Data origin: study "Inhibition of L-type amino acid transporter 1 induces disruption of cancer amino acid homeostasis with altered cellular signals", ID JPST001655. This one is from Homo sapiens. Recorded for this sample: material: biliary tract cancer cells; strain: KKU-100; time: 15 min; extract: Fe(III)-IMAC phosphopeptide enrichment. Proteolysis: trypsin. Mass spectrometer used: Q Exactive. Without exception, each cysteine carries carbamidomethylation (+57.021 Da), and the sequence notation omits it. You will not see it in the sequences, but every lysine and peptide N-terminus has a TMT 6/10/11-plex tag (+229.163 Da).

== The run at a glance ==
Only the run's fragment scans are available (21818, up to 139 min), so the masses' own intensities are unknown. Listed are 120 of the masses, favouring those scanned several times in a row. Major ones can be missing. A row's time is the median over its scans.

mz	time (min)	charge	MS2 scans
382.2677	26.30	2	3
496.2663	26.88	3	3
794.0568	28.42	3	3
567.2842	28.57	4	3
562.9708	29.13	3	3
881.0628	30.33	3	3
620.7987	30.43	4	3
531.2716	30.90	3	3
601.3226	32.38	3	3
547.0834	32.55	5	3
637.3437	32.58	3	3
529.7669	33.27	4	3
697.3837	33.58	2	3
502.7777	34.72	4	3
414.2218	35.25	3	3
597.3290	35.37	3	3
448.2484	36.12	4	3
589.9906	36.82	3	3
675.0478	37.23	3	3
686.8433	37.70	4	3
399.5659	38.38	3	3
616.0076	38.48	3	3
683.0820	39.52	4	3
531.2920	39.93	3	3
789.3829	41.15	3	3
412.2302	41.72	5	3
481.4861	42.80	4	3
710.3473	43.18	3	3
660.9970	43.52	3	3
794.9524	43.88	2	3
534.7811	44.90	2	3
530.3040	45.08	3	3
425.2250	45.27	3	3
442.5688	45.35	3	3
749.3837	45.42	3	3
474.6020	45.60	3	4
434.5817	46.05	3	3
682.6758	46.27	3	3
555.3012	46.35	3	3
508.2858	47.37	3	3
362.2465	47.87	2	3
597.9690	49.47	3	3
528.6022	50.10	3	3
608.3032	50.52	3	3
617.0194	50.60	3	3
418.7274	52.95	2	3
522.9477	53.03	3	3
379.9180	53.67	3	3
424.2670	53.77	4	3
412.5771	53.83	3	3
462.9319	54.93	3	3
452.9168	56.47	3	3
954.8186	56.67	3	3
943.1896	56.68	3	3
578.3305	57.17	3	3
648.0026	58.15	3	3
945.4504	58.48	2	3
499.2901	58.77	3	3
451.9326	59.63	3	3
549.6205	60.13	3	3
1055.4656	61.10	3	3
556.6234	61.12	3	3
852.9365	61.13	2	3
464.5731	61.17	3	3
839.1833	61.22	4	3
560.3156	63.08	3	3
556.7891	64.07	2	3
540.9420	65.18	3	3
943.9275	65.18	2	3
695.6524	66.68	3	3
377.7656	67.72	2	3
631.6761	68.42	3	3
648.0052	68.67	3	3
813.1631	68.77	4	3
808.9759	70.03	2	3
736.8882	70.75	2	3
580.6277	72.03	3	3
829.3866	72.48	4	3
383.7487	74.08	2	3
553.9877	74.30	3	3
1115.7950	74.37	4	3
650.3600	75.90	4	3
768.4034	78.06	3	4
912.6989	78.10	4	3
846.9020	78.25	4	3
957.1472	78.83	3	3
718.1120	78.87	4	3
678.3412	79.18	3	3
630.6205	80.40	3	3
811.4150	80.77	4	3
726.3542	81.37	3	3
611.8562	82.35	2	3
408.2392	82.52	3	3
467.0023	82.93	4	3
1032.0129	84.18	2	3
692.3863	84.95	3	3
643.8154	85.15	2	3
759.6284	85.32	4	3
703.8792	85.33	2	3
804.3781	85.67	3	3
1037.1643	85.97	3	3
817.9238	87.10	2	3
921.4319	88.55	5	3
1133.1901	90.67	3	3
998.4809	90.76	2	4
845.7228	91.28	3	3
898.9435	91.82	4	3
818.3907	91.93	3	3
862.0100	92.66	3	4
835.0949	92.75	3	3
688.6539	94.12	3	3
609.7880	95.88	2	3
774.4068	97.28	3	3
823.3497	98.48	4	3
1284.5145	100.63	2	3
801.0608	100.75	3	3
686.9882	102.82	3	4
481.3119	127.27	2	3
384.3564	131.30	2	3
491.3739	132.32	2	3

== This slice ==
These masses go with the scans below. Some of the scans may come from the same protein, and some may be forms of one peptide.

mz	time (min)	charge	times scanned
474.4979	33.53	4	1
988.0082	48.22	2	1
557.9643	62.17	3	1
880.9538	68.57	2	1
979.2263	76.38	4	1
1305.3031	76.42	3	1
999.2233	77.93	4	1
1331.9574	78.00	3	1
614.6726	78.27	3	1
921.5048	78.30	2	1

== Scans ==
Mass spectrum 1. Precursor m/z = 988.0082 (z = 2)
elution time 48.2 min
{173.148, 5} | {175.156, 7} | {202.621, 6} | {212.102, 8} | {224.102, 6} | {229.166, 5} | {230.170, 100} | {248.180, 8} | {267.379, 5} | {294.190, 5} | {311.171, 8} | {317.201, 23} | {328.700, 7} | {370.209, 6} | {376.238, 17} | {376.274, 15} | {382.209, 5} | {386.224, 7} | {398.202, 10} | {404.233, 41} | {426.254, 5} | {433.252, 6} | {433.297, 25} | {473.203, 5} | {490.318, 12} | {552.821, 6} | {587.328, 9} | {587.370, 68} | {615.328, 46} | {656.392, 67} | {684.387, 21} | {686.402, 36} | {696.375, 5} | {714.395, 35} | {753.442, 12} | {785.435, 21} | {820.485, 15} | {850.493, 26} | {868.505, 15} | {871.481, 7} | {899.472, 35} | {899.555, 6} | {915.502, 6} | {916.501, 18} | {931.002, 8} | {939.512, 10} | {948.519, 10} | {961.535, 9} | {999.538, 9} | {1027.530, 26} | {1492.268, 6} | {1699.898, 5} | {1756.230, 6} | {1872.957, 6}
Best match: SSPNVANQPPS[Phospho]PGGK [99%]
Protein: Afadin (AFDN, P55196)
Identified fragments:
mz,ion
376.274,y1
433.297,y2
490.318,y3
587.370,y4
317.201,b1
404.233,b2
615.328,b4
714.395,b5
785.435,b6
899.472,b7
1027.530,b8
656.392,y5-H3PO4
753.442,y6-H3PO4
850.493,y7-H3PO4
386.224,b2-H2O
376.238,a2
686.402,a5
871.481,a7
999.538,a8
212.102,int. PN
311.171,int. PNV
382.209,int. PNVA
398.202,int. SPNV
230.170,intact tag

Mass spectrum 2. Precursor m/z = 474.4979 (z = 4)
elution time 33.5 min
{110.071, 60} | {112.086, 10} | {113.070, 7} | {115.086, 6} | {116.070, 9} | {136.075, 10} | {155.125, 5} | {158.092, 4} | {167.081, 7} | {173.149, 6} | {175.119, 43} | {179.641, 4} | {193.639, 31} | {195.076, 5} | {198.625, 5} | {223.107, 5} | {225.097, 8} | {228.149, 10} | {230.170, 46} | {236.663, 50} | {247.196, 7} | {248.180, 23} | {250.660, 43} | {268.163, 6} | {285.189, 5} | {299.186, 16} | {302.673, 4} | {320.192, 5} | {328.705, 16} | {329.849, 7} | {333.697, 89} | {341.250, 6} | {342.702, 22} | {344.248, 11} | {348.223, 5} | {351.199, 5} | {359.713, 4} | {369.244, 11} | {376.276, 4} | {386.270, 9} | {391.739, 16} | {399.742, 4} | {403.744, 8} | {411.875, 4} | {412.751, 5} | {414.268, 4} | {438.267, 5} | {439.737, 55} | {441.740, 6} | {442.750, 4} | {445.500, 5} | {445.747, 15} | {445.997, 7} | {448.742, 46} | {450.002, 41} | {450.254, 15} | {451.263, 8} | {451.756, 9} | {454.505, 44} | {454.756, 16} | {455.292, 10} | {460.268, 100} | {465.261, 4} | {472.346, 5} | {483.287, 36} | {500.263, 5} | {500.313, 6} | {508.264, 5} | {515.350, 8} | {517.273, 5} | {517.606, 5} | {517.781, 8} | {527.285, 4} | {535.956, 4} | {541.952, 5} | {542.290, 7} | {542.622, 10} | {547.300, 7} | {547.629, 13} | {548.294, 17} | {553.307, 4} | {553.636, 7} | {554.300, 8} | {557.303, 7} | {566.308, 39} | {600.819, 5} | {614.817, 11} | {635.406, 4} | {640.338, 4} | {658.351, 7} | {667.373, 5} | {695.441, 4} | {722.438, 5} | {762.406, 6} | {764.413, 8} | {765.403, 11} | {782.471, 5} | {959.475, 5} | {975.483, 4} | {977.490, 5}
Best match: RNPS[Phospho]PDHSYKR [99%]
Protein: U2 small nuclear ribonucleoprotein auxiliary factor 35 kDa subunit-related protein 2 (ZRSR2, Q15696)
Identified fragments:
mz,ion
175.119,y1
695.441,y3
348.223,y3 2+
782.471,y4
391.739,y4 2+
460.268,y5 2+
517.781,y6 2+
566.308,y7 2+
386.270,b1
193.639,b1 2+
500.313,b2
250.660,b2 2+
299.186,b3 2+
158.092,y1-NH3
515.350,y2-NH3
451.263,y5-H2O 2+
451.756,y5-NH3 2+
557.303,y7-H2O 2+
600.819,y8-H3PO4 2+
483.287,b2-NH3
333.697,b4-H3PO4 2+
439.737,b6-H3PO4 2+
508.264,b7-H3PO4 2+
450.002,precursor-H3PO4 4+
225.097,int. HS
110.071,immonium H
112.086,immonium R-NH3
136.075,immonium Y
230.170,intact tag
450.254,precursor-H3PO4 4+ isotope

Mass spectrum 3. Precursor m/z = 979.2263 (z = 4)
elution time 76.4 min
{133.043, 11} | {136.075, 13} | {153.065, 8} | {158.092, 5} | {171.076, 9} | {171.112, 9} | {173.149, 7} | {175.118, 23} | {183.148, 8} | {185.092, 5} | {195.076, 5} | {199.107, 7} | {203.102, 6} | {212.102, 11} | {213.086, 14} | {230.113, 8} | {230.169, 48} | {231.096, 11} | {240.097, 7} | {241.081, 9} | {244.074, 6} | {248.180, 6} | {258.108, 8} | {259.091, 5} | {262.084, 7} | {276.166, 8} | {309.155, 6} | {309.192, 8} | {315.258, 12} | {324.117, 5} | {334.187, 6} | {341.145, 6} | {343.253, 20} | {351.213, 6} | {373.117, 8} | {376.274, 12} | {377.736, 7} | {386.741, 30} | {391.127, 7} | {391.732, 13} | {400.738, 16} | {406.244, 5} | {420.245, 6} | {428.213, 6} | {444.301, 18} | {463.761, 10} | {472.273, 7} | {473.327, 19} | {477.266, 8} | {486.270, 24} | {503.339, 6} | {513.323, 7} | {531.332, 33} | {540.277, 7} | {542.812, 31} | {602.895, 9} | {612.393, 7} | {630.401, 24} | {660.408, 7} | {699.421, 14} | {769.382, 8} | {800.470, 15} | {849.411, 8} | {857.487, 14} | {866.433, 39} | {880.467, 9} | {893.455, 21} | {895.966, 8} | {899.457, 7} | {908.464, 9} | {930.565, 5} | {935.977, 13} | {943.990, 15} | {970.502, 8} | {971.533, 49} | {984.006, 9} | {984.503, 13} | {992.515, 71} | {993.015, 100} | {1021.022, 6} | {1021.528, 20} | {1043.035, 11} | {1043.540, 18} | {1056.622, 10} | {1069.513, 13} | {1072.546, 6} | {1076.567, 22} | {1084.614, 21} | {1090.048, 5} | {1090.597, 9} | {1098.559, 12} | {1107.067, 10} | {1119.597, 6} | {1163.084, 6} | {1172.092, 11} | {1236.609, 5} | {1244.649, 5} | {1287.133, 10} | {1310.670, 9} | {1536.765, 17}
Best match: ITSVS[Phospho]TGNLCTEEQTPPPRPEAYPIPTQTYTR [70%] or ITSVST[Phospho]GNLCTEEQTPPPRPEAYPIPTQTYTR [25%]
Same sequence; the site is what is uncertain.
Protein: Afadin (AFDN, P55196)
Identified fragments for the first candidate:
mz,ion
175.118,y1
276.166,y2
540.277,y4
769.382,y6
866.433,y7
1076.567,y9
1310.670,y11
1536.765,y13
943.990,y16 2+
992.515,y17 2+
1043.035,y18 2+
1107.067,y19 2+
343.253,b1
444.301,b2
531.332,b3
630.401,b4
1069.513,b8
158.092,y1-NH3
849.411,y7-NH3
984.006,y17-NH3 2+
1098.559,y19-NH3 2+
1163.084,y20-NH3 2+
513.323,b3-H2O
612.393,b4-H2O
699.421,b5-H3PO4
800.470,b6-H3PO4
857.487,b7-H3PO4
971.533,b8-H3PO4
1084.614,b9-H3PO4
1244.649,b10-H3PO4
315.258,a1
503.339,a3
171.112,int. TP-CO
199.107,int. TP
203.102,int. TE-CO
212.102,int. QT-H2O
213.086,int. TE-H2O
230.113,int. QT
231.096,int. TE
240.097,int. EQ-H2O
241.081,int. EE-H2O
244.074,int. CT-H2O
258.108,int. EQ
259.091,int. EE
262.084,int. CT
351.213,int. PPR
373.117,int. CTE-H2O
391.127,int. CTE
428.213,int. PTQT
133.043,immonium C(cam)
136.075,immonium Y
230.169,intact tag
984.503,y17-NH3 2+ isotope
993.015,y17 2+ isotope
1043.540,y18 2+ isotope

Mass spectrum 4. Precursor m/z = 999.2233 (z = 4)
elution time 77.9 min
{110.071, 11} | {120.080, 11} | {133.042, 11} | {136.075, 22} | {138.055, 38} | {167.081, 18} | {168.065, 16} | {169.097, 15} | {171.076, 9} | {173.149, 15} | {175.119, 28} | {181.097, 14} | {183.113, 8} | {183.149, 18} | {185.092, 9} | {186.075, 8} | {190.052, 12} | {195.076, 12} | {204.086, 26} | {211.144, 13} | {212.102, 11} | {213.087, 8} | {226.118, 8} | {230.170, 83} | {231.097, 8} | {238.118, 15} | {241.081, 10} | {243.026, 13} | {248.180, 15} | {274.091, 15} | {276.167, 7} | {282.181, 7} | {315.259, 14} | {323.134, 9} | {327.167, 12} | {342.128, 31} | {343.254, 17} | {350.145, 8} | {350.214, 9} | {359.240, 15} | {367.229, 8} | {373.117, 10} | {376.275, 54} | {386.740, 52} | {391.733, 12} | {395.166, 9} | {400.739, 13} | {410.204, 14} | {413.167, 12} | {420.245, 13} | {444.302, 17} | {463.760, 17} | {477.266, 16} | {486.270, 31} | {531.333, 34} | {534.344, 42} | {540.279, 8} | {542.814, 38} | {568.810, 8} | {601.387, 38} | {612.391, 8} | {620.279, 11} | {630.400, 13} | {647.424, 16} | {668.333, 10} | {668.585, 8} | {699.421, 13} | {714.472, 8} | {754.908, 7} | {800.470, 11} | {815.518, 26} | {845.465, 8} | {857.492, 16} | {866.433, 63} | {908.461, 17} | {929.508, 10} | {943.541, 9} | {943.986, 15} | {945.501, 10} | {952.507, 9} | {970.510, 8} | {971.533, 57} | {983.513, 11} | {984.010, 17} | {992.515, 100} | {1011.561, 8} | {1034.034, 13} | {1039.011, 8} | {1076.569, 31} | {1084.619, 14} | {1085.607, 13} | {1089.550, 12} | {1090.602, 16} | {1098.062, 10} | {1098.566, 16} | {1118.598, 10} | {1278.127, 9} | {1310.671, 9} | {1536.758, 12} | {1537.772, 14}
Best match: ITSVS[Phospho]TGNLCTEEQT[Phospho]PPPRPEAYPIPTQTYTR [90%] or ITSVST[Phospho]GNLCTEEQT[Phospho]PPPRPEAYPIPTQTYTR [5%]
Same sequence; the site is what is uncertain.
Protein: Afadin (AFDN, P55196)
Identified fragments for the first candidate:
mz,ion
175.119,y1
276.167,y2
540.279,y4
668.333,y5
866.433,y7
1076.569,y9
1310.671,y11
1536.758,y13
943.986,y16 2+
992.515,y17 2+
343.254,b1
444.302,b2
531.333,b3
630.400,b4
983.513,y17-H2O 2+
984.010,y17-NH3 2+
1034.034,y18-H3PO4 2+
1098.062,y19-H3PO4 2+
612.391,b4-H2O
699.421,b5-H3PO4
800.470,b6-H3PO4
857.492,b7-H3PO4
971.533,b8-H3PO4
1084.619,b9-H3PO4
315.259,a1
327.167,int. PTQ
133.042,immonium C(cam)
136.075,immonium Y
230.170,intact tag
1098.566,y19-H3PO4 2+ isotope
1537.772,y13 isotope

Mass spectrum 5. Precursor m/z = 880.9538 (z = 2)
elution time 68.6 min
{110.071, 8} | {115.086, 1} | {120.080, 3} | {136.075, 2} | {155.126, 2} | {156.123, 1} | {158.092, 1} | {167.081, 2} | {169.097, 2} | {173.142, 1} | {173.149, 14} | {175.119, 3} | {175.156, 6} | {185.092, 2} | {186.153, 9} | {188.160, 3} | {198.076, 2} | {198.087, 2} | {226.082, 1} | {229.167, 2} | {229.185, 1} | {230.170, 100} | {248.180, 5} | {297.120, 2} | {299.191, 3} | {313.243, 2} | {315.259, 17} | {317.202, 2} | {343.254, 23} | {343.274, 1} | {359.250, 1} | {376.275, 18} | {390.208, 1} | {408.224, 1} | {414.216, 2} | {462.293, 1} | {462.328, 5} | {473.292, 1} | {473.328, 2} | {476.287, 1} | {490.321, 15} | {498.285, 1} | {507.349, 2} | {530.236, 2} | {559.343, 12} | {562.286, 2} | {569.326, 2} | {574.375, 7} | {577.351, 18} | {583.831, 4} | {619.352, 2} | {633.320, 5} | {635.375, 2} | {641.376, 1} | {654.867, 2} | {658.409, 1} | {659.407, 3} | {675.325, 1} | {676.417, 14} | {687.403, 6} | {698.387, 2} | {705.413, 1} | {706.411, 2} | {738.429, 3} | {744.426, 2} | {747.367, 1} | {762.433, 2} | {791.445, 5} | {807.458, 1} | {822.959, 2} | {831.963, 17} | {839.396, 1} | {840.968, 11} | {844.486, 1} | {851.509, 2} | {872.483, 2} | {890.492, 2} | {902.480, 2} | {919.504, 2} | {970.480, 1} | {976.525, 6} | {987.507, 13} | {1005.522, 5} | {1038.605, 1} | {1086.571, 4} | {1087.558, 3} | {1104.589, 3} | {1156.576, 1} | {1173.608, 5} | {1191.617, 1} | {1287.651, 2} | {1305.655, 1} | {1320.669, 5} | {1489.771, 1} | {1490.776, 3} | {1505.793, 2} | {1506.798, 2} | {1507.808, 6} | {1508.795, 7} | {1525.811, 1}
Best match: LFS[Phospho]QGQDVSNK [99%]
Protein: Afadin (AFDN, P55196)
Identified fragments:
mz,ion
376.275,y1
577.351,y3
676.417,y4
791.445,y5
919.504,y6
976.525,y7
1104.589,y8
343.254,b1
490.321,b2
359.250,y1-NH3
473.292,y2-NH3
658.409,y4-H2O
902.480,y6-NH3
1087.558,y8-NH3
1320.669,y10-H3PO4
559.343,b3-H3PO4
687.403,b4-H3PO4
744.426,b5-H3PO4
872.483,b6-H3PO4
987.507,b7-H3PO4
1086.571,b8-H3PO4
1173.608,b9-H3PO4
1287.651,b10-H3PO4
315.259,a1
462.328,a2
831.963,precursor-H3PO4 2+
120.080,immonium F
230.170,intact tag

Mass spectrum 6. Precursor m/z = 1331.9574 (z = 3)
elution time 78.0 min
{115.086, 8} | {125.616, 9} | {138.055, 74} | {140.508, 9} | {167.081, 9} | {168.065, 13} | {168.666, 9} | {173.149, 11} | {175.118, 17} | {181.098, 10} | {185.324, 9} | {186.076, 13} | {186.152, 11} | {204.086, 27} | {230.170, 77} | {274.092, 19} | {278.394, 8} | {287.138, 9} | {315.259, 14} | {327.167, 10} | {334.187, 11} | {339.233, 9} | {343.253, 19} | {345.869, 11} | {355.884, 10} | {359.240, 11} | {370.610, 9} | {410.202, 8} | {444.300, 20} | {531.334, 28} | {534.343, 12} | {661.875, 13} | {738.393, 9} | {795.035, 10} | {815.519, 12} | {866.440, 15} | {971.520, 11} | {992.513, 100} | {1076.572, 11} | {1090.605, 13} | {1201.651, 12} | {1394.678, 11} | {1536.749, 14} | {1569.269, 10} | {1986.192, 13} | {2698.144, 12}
Best match: ITSVS[Phospho]TGNLCTEEQT[Phospho]PPPRPEAYPIPTQTYTR [45%] or ITSVST[Phospho]GNLCTEEQT[Phospho]PPPRPEAYPIPTQTYTR [25%] or ITSVS[Phospho]TGNLCT[Phospho]EEQTPPPRPEAYPIPTQTYTR [5%]
Same sequence; the site is what is uncertain.
Protein: Afadin (AFDN, P55196), if the peptide is right
Identified fragments for the first candidate:
mz,ion
175.118,y1
866.440,y7
1076.572,y9
1536.749,y13
992.513,y17 2+
343.253,b1
444.300,b2
531.334,b3
315.259,a1
327.167,int. PTQ
230.170,intact tag

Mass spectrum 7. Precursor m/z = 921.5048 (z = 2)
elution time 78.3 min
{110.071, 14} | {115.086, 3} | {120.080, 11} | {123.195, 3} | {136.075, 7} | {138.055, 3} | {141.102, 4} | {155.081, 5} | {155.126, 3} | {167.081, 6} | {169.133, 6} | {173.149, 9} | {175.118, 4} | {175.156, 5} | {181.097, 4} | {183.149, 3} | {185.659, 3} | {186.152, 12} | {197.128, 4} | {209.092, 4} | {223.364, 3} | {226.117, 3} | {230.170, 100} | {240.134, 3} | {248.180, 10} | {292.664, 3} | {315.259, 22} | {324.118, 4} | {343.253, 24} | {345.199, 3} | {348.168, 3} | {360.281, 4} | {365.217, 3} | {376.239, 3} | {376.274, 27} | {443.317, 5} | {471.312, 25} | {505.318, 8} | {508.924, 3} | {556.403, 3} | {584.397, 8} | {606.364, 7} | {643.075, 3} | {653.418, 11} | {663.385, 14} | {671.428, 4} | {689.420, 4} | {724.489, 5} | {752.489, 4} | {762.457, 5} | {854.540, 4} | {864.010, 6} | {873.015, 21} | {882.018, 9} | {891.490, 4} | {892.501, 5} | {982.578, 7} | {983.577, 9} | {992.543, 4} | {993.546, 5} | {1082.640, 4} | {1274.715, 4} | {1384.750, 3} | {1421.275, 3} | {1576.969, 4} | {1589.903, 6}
Best match: LQLS[Phospho]VTEVGTEK [90%] or LQLSVT[Phospho]EVGTEK [10%]
Same sequence; the site is what is uncertain.
Protein: Afadin (AFDN, P55196)
Identified fragments for the first candidate:
mz,ion
376.274,y1
505.318,y2
606.364,y3
663.385,y4
762.457,y5
891.490,y6
992.543,y7
343.253,b1
471.312,b2
584.397,b3
653.418,b4-H3PO4
752.489,b5-H3PO4
982.578,b7-H3PO4
315.259,a1
443.317,a2
556.403,a3
230.170,intact tag

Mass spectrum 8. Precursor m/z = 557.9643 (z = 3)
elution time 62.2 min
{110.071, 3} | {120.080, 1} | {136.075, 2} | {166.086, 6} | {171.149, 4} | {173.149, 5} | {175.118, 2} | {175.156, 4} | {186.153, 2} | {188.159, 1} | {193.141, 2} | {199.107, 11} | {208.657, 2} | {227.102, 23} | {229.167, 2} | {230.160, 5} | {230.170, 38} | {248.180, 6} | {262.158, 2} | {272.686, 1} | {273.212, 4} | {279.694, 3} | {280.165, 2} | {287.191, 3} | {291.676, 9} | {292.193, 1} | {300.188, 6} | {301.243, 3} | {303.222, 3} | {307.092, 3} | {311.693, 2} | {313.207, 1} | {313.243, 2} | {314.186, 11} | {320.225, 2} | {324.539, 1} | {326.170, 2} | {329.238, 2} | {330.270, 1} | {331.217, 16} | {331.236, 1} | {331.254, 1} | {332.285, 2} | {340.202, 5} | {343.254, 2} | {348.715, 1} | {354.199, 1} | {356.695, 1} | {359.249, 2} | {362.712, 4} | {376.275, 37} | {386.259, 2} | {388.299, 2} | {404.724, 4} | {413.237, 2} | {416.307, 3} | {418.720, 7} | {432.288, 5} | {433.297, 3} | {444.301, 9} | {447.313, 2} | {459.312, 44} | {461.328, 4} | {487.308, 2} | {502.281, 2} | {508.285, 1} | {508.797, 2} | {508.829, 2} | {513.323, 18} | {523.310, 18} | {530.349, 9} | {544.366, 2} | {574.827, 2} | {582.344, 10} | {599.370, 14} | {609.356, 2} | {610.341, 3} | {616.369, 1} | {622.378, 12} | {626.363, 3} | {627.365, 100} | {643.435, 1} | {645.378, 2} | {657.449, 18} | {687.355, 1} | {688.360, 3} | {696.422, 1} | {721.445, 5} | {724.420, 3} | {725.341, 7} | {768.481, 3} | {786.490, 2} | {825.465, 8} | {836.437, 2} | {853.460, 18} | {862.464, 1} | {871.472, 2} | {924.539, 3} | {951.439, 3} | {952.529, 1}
Best match: TIS[Phospho]NPEVVM[Oxidation]K [99%]
Protein: Afadin (AFDN, P55196)
Identified fragments:
mz,ion
376.275,y1
523.310,y2
262.158,y2 2+
622.378,y3
311.693,y3 2+
721.445,y4
331.217,b1
444.301,b2
725.341,b4
951.439,b6
359.249,y1-NH3
459.312,y2-CH4SO
230.160,y2-CH4SO 2+
279.694,y3-CH4SO 2+
657.449,y4-CH4SO
786.490,y5-CH4SO
513.323,b3-H3PO4
627.365,b4-H3PO4
724.420,b5-H3PO4
853.460,b6-H3PO4
952.529,b7-H3PO4
303.222,a1
416.307,a2
836.437,precursor 2+
199.107,int. PE-CO
227.102,int. PE
326.170,int. PEV
230.170,intact tag

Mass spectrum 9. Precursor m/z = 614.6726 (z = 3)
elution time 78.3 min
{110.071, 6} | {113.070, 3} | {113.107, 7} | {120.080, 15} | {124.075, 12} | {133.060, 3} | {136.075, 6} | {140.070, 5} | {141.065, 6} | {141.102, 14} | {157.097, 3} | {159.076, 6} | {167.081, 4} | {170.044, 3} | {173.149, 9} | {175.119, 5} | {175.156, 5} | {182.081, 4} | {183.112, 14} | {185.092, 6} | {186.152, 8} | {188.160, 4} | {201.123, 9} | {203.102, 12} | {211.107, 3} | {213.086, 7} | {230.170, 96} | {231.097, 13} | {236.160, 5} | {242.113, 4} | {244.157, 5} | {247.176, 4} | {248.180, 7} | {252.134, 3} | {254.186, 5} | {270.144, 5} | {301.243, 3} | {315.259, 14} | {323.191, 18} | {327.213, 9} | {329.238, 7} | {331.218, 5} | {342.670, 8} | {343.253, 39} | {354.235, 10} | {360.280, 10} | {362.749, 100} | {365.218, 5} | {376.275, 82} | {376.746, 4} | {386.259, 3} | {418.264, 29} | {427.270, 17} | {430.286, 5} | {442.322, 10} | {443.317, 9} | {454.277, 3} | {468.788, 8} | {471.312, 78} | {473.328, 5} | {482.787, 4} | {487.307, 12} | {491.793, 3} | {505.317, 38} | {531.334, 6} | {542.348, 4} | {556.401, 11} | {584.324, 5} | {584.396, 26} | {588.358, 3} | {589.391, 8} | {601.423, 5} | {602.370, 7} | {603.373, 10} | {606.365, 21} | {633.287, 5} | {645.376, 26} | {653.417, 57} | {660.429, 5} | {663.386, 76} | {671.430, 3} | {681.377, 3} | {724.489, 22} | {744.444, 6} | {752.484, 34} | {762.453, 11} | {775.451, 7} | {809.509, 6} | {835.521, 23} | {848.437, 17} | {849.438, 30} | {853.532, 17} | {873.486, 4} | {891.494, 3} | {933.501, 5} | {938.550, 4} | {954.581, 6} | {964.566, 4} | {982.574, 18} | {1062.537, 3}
Same neutral mass as scan 7, in a different charge state and at about the same time. The peaks in common include that scan's b2, b3, y1, y2, y3, y4, y5 and y6.
Best match: LQLS[Phospho]VTEVGTEK [99%]
Protein: Afadin (AFDN, P55196)
Identified fragments:
mz,ion
376.275,y1
505.317,y2
606.365,y3
663.386,y4
762.453,y5
891.494,y6
343.253,b1
471.312,b2
584.396,b3
487.307,y2-H2O
244.157,y2-H2O 2+
588.358,y3-H2O
645.376,y4-H2O
323.191,y4-H2O 2+
744.444,y5-H2O
873.486,y6-H2O
653.417,b4-H3PO4
752.484,b5-H3PO4
853.532,b6-H3PO4
933.501,b6-H2O
982.574,b7-H3PO4
1062.537,b7-H2O
315.259,a1
443.317,a2
556.401,a3
141.065,int. GT-H2O
157.097,int. VG
159.076,int. GT
183.112,int. VT-H2O
201.123,int. VT
203.102,int. TE-CO
213.086,int. TE-H2O
231.097,int. TE
230.170,intact tag

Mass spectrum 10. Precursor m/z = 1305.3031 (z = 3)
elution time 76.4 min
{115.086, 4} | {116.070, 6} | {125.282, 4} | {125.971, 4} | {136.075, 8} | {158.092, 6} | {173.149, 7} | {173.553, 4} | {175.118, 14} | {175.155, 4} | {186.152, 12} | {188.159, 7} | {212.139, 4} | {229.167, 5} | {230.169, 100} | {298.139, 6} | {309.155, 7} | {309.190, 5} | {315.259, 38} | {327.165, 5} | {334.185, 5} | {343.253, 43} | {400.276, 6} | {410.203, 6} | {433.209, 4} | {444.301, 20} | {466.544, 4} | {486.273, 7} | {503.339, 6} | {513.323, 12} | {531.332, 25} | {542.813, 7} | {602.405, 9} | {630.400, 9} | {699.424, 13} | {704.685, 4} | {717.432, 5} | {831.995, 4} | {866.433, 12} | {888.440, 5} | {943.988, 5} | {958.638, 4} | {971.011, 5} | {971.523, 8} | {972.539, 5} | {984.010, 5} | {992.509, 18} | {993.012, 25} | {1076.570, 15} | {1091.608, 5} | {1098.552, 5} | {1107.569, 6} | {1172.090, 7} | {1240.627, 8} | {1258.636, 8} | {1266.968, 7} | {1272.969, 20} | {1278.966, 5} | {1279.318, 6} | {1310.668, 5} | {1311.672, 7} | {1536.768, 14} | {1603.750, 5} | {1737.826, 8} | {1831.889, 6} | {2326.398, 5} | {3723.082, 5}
Against scan 4, the neutral mass is about 79.98 Da lighter. Recurring here: scan 4's b4, y1, y7, y9, y11, y13, y16 2+ and y17 2+.
Best match: ITSVST[Phospho]GNLCTEEQTPPPRPEAYPIPTQTYTR [80%] or ITSVS[Phospho]TGNLCTEEQTPPPRPEAYPIPTQTYTR [5%]
Same sequence; the site is what is uncertain.
Protein: Afadin (AFDN, P55196)
Identified fragments for the first candidate:
mz,ion
175.118,y1
866.433,y7
1076.570,y9
1310.668,y11
1536.768,y13
943.988,y16 2+
992.509,y17 2+
343.253,b1
444.301,b2
531.332,b3
630.400,b4
717.432,b5
158.092,y1-NH3
1098.552,y19-NH3 2+
513.323,b3-H2O
699.424,b5-H2O
315.259,a1
503.339,a3
602.405,a4
298.139,int. PEA
309.155,int. QTP-H2O
327.165,int. QTP
136.075,immonium Y
230.169,intact tag
993.012,y17 2+ isotope
1311.672,y11 isotope

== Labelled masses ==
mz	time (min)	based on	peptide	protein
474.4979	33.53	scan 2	RNPS[Phospho]PDHSYKR	ZRSR2
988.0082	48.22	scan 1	SSPNVANQPPS[Phospho]PGGK	AFDN
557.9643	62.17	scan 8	TIS[Phospho]NPEVVM[Oxidation]K	AFDN
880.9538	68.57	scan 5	LFS[Phospho]QGQDVSNK	AFDN
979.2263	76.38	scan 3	ITSVS[Phospho]TGNLCTEEQTPPPRPEAYPIPTQTYTR (site uncertain)	AFDN
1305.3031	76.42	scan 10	ITSVST[Phospho]GNLCTEEQTPPPRPEAYPIPTQTYTR (site uncertain)	AFDN
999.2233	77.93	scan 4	ITSVS[Phospho]TGNLCTEEQT[Phospho]PPPRPEAYPIPTQTYTR (site uncertain)	AFDN
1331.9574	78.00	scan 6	ITSVS[Phospho]TGNLCTEEQT[Phospho]PPPRPEAYPIPTQTYTR (only a guess)	AFDN, if the peptide is right
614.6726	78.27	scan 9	LQLS[Phospho]VTEVGTEK	AFDN
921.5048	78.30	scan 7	LQLS[Phospho]VTEVGTEK (site uncertain)	AFDN

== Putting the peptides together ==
- Scans 1, 3, 4, 5, 7, 8, 9 and 10: 5 peptides of Afadin (AFDN, P55196). These scans cover residues 214-223, 421-432, 1172-1186, 1197-1228 and 1797-1807 of its 1824 residues. Scan 6 may belong here too.